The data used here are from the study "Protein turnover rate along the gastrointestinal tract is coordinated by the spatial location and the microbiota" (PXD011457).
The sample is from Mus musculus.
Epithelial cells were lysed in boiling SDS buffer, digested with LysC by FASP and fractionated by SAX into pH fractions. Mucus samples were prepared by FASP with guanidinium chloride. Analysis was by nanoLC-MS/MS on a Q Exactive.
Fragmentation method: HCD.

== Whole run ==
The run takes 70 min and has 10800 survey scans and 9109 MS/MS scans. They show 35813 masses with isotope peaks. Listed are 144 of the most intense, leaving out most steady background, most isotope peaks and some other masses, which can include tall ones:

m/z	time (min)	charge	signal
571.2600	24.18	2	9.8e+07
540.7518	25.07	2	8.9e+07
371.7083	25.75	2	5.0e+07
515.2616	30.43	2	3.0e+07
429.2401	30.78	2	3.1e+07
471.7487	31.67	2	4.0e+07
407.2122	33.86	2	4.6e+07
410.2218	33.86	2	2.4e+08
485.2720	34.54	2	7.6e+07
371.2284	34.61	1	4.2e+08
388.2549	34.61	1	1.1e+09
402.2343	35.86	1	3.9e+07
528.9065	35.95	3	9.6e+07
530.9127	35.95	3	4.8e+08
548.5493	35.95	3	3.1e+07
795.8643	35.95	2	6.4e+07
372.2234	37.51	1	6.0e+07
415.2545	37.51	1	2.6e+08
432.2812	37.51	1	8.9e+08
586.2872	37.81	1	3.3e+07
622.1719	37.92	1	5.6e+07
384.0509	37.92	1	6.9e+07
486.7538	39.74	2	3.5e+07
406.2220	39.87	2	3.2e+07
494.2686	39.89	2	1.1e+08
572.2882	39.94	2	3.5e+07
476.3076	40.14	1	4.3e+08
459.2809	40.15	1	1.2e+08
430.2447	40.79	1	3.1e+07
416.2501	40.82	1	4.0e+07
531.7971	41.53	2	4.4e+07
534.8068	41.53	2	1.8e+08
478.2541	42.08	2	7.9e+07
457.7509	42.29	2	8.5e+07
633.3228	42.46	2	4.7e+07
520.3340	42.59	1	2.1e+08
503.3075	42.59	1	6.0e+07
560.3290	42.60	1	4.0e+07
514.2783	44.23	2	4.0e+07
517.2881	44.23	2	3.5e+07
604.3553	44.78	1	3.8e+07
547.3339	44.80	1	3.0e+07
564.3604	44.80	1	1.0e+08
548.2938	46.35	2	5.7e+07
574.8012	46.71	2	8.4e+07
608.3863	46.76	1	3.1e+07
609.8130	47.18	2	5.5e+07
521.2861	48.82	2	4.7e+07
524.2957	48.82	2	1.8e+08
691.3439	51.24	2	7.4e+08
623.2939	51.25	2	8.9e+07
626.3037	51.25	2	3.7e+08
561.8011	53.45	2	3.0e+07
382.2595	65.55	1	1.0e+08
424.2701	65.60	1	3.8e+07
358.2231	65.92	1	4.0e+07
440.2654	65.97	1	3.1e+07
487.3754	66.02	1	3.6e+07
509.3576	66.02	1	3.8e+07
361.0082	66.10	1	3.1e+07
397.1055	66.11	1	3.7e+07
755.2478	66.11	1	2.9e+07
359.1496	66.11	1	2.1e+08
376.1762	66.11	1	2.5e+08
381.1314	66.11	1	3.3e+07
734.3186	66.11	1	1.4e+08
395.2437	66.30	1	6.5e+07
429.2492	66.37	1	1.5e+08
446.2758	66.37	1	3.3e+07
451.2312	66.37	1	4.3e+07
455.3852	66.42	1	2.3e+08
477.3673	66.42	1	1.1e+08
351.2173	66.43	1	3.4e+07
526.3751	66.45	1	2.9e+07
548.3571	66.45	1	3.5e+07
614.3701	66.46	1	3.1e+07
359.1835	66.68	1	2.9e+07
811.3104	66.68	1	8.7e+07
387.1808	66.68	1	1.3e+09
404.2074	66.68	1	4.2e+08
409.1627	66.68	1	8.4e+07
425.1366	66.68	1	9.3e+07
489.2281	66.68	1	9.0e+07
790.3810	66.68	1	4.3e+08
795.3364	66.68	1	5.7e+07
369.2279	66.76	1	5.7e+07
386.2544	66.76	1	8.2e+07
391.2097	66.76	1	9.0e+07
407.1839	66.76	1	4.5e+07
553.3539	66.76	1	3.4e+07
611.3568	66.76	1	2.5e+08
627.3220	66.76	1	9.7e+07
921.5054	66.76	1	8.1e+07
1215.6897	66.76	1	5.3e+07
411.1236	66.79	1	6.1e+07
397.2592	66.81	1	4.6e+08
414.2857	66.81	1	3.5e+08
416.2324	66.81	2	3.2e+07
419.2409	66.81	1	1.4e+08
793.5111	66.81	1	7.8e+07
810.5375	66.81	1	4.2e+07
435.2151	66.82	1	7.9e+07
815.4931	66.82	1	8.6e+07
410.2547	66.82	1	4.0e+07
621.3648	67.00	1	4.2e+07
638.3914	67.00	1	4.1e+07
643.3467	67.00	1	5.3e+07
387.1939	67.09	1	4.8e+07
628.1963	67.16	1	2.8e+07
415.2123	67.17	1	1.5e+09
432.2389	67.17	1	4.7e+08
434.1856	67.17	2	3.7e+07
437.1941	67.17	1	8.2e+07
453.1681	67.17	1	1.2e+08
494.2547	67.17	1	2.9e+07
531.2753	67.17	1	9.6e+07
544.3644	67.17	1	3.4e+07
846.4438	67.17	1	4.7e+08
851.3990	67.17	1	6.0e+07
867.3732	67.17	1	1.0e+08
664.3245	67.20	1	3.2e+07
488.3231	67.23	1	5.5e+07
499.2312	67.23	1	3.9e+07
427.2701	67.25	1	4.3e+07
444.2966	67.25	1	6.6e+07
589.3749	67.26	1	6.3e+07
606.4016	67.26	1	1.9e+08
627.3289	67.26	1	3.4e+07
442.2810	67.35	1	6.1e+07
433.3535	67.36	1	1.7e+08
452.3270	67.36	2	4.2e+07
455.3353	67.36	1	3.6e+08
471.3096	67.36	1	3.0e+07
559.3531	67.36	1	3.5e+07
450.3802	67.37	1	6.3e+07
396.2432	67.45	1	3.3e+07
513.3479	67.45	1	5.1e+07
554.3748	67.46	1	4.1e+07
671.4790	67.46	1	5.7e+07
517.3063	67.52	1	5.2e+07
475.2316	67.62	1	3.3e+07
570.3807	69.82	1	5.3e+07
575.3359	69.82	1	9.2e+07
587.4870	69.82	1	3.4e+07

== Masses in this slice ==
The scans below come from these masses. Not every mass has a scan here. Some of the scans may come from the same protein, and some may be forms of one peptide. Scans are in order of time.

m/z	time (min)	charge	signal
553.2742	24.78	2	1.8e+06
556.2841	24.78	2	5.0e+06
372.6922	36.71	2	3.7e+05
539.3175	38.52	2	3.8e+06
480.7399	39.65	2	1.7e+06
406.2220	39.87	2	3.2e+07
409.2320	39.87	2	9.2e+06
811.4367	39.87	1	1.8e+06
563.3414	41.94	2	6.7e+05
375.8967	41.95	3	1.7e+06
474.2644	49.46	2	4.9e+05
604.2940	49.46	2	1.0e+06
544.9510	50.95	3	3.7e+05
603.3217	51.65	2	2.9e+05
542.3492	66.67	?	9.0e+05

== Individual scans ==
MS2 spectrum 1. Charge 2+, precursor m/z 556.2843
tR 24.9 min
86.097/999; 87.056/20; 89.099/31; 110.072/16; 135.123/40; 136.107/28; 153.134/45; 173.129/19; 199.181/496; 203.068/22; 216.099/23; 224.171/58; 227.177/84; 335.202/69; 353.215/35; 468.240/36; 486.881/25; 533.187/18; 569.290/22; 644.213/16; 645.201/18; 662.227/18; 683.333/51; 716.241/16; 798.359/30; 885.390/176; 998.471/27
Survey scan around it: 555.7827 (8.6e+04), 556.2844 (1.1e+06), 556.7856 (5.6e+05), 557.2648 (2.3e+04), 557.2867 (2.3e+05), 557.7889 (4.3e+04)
Call: LLSDNTDEAK[Label:13C(6)] (confident, 99%)
Assignments: y1 at 153.134, y2 at 224.171, y3 at 353.215, y4 at 468.240, y5 at 569.290, y6 at 683.333, y7 at 798.359, y8 at 885.390, y9 at 998.471, b2 at 227.177, y1-H2O at 135.123, y1-NH3 at 136.107, y3-H2O at 335.202, a2 at 199.181, int(SD) at 203.068, int(NT) at 216.099, immonium L/I at 86.097, immonium N at 87.056

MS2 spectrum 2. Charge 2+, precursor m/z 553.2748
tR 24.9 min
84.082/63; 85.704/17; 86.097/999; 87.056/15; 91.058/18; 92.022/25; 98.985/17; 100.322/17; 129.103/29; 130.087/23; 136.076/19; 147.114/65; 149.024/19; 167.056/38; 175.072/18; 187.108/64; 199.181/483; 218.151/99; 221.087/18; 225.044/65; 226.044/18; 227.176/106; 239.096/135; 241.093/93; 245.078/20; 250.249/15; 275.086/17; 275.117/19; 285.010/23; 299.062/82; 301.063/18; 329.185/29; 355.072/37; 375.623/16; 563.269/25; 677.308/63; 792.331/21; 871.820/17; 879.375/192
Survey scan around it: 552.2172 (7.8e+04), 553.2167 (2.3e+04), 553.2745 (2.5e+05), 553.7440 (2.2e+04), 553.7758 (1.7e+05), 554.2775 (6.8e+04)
Compared with scan 1, the neutral mass is about 6.02 Da lighter. Recurring here: that scan's b2. Moved by the same mass: that scan's y1 to 147.114, y2 to 218.151, y5 to 563.269, y6 to 677.308, y7 to 792.331.
Call: LLSDNTDEAK (confident, 99%)
Assignments: y1 at 147.114, y2 at 218.151, y5 at 563.269, y6 at 677.308, y7 at 792.331, y8 at 879.375, b2 at 227.176, y1-H2O at 129.103, y1-NH3 at 130.087, y3-H2O at 329.185, a2 at 199.181, int(DE) at 245.078, immonium K-NH3 at 84.082, immonium L/I at 86.097, immonium N at 87.056

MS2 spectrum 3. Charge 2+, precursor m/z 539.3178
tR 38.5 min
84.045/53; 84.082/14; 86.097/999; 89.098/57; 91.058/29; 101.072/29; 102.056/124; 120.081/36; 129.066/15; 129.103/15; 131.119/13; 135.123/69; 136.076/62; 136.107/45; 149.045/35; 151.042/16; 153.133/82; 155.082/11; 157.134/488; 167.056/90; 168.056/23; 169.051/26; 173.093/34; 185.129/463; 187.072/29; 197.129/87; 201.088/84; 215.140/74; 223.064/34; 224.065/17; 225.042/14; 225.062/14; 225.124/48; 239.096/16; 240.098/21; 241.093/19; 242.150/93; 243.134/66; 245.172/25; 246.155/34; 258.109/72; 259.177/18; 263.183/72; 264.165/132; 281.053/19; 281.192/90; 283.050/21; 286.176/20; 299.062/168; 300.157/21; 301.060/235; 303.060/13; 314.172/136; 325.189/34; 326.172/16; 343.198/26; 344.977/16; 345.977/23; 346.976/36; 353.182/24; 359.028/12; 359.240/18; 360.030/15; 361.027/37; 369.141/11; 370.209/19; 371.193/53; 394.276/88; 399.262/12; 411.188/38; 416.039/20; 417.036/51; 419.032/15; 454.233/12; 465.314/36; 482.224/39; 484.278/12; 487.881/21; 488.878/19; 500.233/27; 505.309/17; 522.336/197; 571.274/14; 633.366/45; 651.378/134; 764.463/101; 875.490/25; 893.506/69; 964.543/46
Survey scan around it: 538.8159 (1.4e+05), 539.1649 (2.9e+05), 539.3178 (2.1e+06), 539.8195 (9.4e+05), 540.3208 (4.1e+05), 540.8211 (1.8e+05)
Call: LAELEGALQK[Label:13C(6)] (confident, 99%)
Assignments: y1 at 153.133, y2 at 281.192, y3 at 394.276, y4 at 465.314, y5 at 522.336, y6 at 651.378, y7 at 764.463, y8 at 893.506, y9 at 964.543, b2 at 185.129, b3 at 314.172, y1-H2O at 135.123, y1-NH3 at 136.107, y2-H2O at 263.183, y2-NH3 at 264.165, y5-NH3 at 505.309, y6-H2O at 633.366, y8-H2O at 875.490, a2 at 157.134, a3 at 286.176, int(GA) at 129.066, int(AE-CO) at 173.093, int(EG) at 187.072, int(AE) at 201.088, int(EL-CO) at 215.140, int(EL-H2O) at 225.124, int(EGA-H2O) at 240.098, int(LQ) at 242.150, int(EL) at 243.134, int(EGA) at 258.109, int(LEG) at 300.157, int(GALQ) at 370.209, int(LEGA) at 371.193, immonium E-H2O at 84.045, immonium L/I at 86.097, immonium Q at 101.072, immonium E at 102.056

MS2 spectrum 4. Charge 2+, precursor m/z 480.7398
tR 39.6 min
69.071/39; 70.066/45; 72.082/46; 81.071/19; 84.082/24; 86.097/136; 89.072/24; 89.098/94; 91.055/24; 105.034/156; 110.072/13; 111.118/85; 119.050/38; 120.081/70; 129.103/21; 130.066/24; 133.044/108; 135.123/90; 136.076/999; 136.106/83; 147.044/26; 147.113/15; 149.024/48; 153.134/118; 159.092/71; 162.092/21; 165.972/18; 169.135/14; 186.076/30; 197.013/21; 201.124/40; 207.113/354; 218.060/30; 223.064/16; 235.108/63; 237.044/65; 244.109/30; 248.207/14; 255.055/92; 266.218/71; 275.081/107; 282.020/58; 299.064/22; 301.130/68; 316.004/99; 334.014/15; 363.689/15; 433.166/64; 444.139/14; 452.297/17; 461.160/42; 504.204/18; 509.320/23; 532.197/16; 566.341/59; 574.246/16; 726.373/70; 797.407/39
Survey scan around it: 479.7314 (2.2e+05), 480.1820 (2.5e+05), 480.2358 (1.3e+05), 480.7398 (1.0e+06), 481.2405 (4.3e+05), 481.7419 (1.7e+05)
Call: YAC[Carbamidomethyl]GGWLK[Label:13C(6)] (confident, 98%)
Assignments: y1 at 153.134, y2 at 266.218, y3 at 452.297, y4 at 509.320, y5 at 566.341, y6 at 726.373, y6++ at 363.689, y7 at 797.407, b2 at 235.108, y1-H2O at 135.123, y1-NH3 at 136.106, y2-H2O at 248.207, a2 at 207.113, int(C[Carbamidomethyl]G) at 218.060, int(GW) at 244.109, int(C[Carbamidomethyl]GG) at 275.081, int(GGW) at 301.130, int(C[Carbamidomethyl]GGW) at 461.160, immonium L/I at 86.097, immonium C(cam) at 133.044, immonium Y at 136.076, immonium W at 159.092

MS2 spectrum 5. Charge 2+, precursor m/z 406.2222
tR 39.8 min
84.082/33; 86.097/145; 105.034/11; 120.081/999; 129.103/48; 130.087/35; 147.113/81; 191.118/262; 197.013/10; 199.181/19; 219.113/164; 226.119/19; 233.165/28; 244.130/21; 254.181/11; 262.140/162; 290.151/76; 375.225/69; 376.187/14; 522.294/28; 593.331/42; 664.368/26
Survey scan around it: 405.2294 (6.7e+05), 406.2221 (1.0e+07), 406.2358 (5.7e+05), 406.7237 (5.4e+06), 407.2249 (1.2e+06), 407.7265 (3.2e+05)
Call: FAAFIDK (confident, 99%)
Assignments: y1 at 147.113, y2 at 262.140, y3 at 375.225, y4 at 522.294, y5 at 593.331, y6 at 664.368, b2 at 219.113, b3 at 290.151, y1-H2O at 129.103, y1-NH3 at 130.087, y2-H2O at 244.130, a2 at 191.118, int(FID) at 376.187, immonium K-NH3 at 84.082, immonium L/I at 86.097, immonium F at 120.081

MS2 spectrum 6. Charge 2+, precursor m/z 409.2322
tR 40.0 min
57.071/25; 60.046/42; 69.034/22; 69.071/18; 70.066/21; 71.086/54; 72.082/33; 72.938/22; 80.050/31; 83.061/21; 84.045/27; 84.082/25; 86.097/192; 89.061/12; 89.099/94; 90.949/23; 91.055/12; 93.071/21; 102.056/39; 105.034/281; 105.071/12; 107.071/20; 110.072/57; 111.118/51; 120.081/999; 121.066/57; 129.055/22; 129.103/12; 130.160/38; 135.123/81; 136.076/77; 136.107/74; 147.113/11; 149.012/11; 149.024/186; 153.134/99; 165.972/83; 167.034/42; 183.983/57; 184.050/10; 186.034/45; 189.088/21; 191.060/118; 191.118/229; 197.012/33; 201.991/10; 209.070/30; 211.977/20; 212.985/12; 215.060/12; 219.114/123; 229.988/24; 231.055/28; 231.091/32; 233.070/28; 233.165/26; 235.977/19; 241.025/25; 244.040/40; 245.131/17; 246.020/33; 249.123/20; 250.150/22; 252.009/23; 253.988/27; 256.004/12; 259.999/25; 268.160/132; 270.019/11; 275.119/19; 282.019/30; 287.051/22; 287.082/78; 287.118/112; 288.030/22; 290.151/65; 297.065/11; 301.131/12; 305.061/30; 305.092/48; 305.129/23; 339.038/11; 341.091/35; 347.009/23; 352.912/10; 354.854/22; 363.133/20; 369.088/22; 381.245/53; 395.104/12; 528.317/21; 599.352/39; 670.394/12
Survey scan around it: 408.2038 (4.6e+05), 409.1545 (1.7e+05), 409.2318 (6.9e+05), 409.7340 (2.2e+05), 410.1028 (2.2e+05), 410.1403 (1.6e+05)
Compared with scan 5, the neutral mass is about 6.02 Da heavier. Shared peaks include that scan's b2 and b3. Moved by the same mass: that scan's y1 to 153.134, y2 to 268.160, y3 to 381.245, y4 to 528.317, y5 to 599.352.
Call: FAAFIDK[Label:13C(6)] (confident, 99%)
Assignments: y1 at 153.134, y2 at 268.160, y3 at 381.245, y4 at 528.317, y5 at 599.352, y6 at 670.394, b2 at 219.114, b3 at 290.151, y1-H2O at 135.123, y1-NH3 at 136.107, y2-H2O at 250.150, a2 at 191.118, immonium L/I at 86.097, immonium F at 120.081

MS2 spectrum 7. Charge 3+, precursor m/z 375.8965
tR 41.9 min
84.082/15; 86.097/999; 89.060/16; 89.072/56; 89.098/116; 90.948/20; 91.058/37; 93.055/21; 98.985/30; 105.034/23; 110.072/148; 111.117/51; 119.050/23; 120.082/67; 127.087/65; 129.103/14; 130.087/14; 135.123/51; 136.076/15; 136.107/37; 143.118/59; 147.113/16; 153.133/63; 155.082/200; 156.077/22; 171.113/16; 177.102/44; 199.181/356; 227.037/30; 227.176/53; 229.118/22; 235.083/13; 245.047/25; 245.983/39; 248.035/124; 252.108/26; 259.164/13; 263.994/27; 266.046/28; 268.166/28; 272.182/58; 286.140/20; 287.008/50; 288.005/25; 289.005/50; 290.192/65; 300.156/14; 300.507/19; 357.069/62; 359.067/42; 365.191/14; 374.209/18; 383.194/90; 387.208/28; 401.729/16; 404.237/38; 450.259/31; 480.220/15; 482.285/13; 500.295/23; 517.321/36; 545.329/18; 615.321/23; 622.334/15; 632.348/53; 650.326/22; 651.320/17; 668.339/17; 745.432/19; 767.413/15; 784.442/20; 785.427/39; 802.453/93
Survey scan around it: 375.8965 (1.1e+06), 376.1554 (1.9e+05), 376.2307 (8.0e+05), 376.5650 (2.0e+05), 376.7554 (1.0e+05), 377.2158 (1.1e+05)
Call: LLPGLDLNHK[Label:13C(6)] (confident, 99%)
Assignments: y1 at 153.133, y2 at 290.192, y3 at 404.237, y4 at 517.321, y4++ at 259.164, y5 at 632.348, y6 at 745.432, y7 at 802.453, y7++ at 401.729, y8++ at 450.259, y8+++ at 300.507, b2 at 227.176, y1-H2O at 135.123, y1-NH3 at 136.107, y2-H2O at 272.182, y3-NH3 at 387.208, y4-NH3 at 500.295, y5-NH3 at 615.321, y7-H2O at 784.442, y7-NH3 at 785.427, a2 at 199.181, int(PG-CO) at 127.087, int(GL-CO) at 143.118, int(PG) at 155.082, int(GL) at 171.113, int(LD) at 229.118, int(NH) at 252.108, int(LPG) at 268.166, int(GLD) at 286.140, int(PGLD) at 383.194, int(DLNH) at 480.220, immonium L/I at 86.097, immonium H at 110.072

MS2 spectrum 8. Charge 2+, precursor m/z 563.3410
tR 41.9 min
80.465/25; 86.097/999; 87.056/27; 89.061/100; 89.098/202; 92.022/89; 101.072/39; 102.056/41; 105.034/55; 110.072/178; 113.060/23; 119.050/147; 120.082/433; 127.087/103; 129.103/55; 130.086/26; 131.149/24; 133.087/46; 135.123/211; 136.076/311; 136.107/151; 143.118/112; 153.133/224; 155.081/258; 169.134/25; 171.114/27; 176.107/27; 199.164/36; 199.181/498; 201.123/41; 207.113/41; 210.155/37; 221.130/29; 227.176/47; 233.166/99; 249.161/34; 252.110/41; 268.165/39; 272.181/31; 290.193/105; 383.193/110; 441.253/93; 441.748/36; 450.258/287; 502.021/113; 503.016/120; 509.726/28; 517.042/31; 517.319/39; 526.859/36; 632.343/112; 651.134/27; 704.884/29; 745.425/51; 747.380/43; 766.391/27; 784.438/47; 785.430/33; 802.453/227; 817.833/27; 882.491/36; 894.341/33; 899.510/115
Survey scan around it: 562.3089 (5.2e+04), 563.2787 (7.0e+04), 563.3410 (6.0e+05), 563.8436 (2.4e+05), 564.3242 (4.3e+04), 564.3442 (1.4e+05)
Same neutral mass as scan 7, at another charge and at about the same time. The peaks in common include that scan's b2, y1, y2, y4, y5, y6, y7 and y8++.
Call: LLPGLDLNHK[Label:13C(6)] (confident, 99%)
Assignments: y1 at 153.133, y2 at 290.193, y4 at 517.319, y5 at 632.343, y6 at 745.425, y7 at 802.453, y8 at 899.510, y8++ at 450.258, b2 at 227.176, y1-H2O at 135.123, y1-NH3 at 136.107, y2-H2O at 272.181, y7-H2O at 784.438, y7-NH3 at 785.430, y8-NH3 at 882.491, y8-H2O++ at 441.253, y8-NH3++ at 441.748, a2 at 199.181, int(PG-CO) at 127.087, int(GL-CO) at 143.118, int(PG) at 155.081, int(GL) at 171.114, int(NH) at 252.110, int(LPG) at 268.165, int(PGLD) at 383.193, immonium L/I at 86.097, immonium N at 87.056, immonium H at 110.072

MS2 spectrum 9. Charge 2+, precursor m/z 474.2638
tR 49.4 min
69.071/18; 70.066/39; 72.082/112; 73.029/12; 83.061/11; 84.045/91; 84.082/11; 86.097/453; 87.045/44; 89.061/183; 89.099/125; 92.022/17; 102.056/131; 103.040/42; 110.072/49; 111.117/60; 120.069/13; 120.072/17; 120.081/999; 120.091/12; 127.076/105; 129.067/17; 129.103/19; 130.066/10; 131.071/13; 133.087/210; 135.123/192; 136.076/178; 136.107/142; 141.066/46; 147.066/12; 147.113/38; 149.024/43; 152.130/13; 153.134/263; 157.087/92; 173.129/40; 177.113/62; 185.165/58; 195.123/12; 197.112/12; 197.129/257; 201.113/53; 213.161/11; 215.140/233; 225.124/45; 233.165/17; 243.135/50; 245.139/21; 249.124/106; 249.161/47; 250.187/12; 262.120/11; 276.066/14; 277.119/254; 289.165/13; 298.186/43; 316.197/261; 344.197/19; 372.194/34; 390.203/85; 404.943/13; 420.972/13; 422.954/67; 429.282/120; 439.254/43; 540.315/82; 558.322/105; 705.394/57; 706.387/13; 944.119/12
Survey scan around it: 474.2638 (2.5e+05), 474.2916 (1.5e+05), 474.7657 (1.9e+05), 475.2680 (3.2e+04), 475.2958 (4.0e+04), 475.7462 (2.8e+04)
Call: LEFIEYK[Label:13C(6)] (probable, 90%)
Assignments: y1 at 153.134, y2 at 316.197, y4 at 558.322, y5 at 705.394, b2 at 243.135, b3 at 390.203, y1-H2O at 135.123, y1-NH3 at 136.107, y2-H2O at 298.186, y4-H2O at 540.315, y5-H2O++ at 344.197, b2-H2O at 225.124, b3-H2O at 372.194, a2 at 215.140, int(EF-CO) at 249.124, int(EF) at 277.119, immonium E-H2O at 84.045, immonium L/I at 86.097, immonium E at 102.056, immonium F at 120.081, immonium Y at 136.076

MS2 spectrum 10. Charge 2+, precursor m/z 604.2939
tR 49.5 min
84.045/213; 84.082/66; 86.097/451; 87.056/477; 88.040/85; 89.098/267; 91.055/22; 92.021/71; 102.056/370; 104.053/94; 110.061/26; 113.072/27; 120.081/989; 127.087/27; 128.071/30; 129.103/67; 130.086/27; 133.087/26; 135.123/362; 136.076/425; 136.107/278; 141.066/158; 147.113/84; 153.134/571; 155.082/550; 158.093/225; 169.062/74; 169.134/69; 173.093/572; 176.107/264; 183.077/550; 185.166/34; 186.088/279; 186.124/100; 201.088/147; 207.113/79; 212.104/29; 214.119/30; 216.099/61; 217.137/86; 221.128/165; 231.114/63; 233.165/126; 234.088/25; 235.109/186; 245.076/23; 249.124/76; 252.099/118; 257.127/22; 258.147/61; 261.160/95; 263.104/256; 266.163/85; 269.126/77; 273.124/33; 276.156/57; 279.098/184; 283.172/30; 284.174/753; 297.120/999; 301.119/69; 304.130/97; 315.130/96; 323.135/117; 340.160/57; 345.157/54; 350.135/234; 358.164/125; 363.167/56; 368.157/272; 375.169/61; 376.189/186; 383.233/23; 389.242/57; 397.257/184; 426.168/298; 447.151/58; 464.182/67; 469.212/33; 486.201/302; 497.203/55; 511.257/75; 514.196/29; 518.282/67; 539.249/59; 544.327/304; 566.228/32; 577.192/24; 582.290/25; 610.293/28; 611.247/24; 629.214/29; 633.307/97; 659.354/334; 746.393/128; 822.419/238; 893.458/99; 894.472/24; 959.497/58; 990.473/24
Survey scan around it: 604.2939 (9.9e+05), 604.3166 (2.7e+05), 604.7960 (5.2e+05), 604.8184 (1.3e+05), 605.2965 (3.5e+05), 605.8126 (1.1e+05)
Call: EANAYDFIMK[Label:13C(6)] (confident, 99%)
Assignments: y1 at 153.134, y2 at 284.174, y3 at 397.257, y4 at 544.327, y5 at 659.354, y6 at 822.419, y7 at 893.458, b2 at 201.088, b3 at 315.130, y1-H2O at 135.123, y1-NH3 at 136.107, y2-H2O at 266.163, y8-NH3 at 990.473, b2-H2O at 183.077, b3-H2O at 297.120, b4-H2O at 368.157, a1 at 102.056, a2 at 173.093, int(AN-CO) at 158.093, int(AN) at 186.088, int(AY-CO) at 207.113, int(FI-CO) at 233.165, int(AY) at 235.109, int(ANA) at 257.127, int(FI) at 261.160, int(DF) at 263.104, int(YD) at 279.098, int(AYD) at 350.135, int(DFI) at 376.189, int(YDF) at 426.168, int(NAYD) at 464.182, int(AYDF) at 497.203, int(YDFI) at 539.249, immonium E-H2O at 84.045, immonium L/I at 86.097, immonium N at 87.056, immonium D at 88.040, immonium M at 104.053, immonium F at 120.081, immonium Y at 136.076

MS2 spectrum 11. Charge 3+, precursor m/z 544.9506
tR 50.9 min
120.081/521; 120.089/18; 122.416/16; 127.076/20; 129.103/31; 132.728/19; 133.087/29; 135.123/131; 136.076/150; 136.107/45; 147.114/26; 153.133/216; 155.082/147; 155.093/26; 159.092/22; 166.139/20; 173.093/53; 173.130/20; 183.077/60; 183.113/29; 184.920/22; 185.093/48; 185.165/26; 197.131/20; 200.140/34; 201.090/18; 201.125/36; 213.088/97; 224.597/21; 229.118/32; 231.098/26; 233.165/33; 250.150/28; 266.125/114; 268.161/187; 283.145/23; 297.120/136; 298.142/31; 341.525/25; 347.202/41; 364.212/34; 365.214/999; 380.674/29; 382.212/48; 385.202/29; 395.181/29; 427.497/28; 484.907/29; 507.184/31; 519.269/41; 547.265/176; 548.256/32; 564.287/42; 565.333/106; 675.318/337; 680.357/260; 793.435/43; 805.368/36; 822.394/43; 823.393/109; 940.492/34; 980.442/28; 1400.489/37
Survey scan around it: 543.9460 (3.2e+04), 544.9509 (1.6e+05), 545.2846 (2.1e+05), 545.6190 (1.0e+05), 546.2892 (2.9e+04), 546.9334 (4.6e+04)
Call: EANIHQFIDSLPDK[Label:13C(6)] (confident, 99%)
Assignments: y1 at 153.133, y2 at 268.161, y3 at 365.214, y3++ at 183.113, y5 at 565.333, y6 at 680.357, y7 at 793.435, y8 at 940.492, b2 at 201.090, b5++ at 283.145, y1-H2O at 135.123, y1-NH3 at 136.107, y2-H2O at 250.150, y3-H2O at 347.202, b2-H2O at 183.077, b3-H2O at 297.120, b5-H2O at 547.265, b5-NH3 at 548.256, b6-H2O at 675.318, b7-H2O at 822.394, a2 at 173.093, int(SL-CO) at 173.130, int(PD-CO) at 185.093, int(SL) at 201.125, int(PD) at 213.088, int(ID) at 229.118, int(HQ) at 266.125, immonium F at 120.081

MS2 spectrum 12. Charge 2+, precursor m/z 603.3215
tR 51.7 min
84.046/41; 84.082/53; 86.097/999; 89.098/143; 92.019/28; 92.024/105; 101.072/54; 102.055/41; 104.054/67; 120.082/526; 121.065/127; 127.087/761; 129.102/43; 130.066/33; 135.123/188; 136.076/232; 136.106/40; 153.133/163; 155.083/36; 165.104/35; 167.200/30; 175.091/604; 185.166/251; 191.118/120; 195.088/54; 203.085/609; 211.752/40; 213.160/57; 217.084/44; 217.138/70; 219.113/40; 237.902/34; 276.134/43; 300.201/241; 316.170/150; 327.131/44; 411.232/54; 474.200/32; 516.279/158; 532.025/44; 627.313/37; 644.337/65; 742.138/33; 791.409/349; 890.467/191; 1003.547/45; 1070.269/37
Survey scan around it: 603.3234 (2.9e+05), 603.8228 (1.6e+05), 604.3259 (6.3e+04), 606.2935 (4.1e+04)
Call: AMIVFQSEFK[Label:13C(6)] (confident, 99%)
Assignments: y1 at 153.133, y2 at 300.201, y4 at 516.279, y5 at 644.337, y6 at 791.409, y7 at 890.467, y8 at 1003.547, b2 at 203.085, b3 at 316.170, y1-H2O at 135.123, y1-NH3 at 136.106, y3-H2O at 411.232, y5-NH3 at 627.313, a2 at 175.091, int(IV-CO) at 185.166, int(IV) at 213.160, int(SE) at 217.084, int(FQ) at 276.134, immonium E-H2O at 84.046, immonium L/I at 86.097, immonium Q at 101.072, immonium E at 102.055, immonium M at 104.054, immonium F at 120.082

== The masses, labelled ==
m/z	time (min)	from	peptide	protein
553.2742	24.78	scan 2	LLSDNTDEAK	Tspan8
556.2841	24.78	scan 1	LLSDNTDEAK[Label:13C(6)]	Tspan8
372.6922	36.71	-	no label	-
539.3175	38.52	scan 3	LAELEGALQK[Label:13C(6)]	Krt81 (or a close relative)
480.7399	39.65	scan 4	YAC[Carbamidomethyl]GGWLK[Label:13C(6)]	Mme (or a close relative)
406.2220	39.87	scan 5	FAAFIDK	Krt81 (or a close relative)
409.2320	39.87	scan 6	FAAFIDK[Label:13C(6)]	Krt81 (or a close relative)
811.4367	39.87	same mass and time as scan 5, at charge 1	FAAFIDK	Krt81 (or a close relative)
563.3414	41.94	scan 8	LLPGLDLNHK[Label:13C(6)]	Mme
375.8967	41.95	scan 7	LLPGLDLNHK[Label:13C(6)]	Mme
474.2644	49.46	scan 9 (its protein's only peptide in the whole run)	LEFIEYK[Label:13C(6)]	Dtx3l (rests on one peptide)
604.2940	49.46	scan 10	EANAYDFIMK[Label:13C(6)]	Abcb1a (or a close relative)
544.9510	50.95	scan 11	EANIHQFIDSLPDK[Label:13C(6)]	Abcb1a (or a close relative)
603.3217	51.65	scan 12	AMIVFQSEFK[Label:13C(6)]	Tspan8
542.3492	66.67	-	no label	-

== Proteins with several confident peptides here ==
- Scans 1, 2 and 12: 2 peptides of Tetraspanin-8 (Tspan8, Q8R3G9). These scans cover residues 127-136 and 141-150 of its 235 residues.
- Scans 3, 5 and 6: 2 peptides of Keratin, type II cuticular Hb1 (Krt81, Q9ERE2). These scans cover residues 117-123 and 368-377 of its 481 residues. Each could also come from a close relative.
- Scans 4, 7 and 8: 2 peptides of Neprilysin (Mme, Q61391). These scans cover residues 86-93 and 674-683 of its 750 residues. 1 of the peptides could also come from a close relative.
- Scans 10 and 11: 2 peptides of ATP-dependent translocase ABCB1 (Abcb1a, P21447). These scans cover residues 502-511 and 1147-1160 of its 1276 residues. Each could also come from a close relative.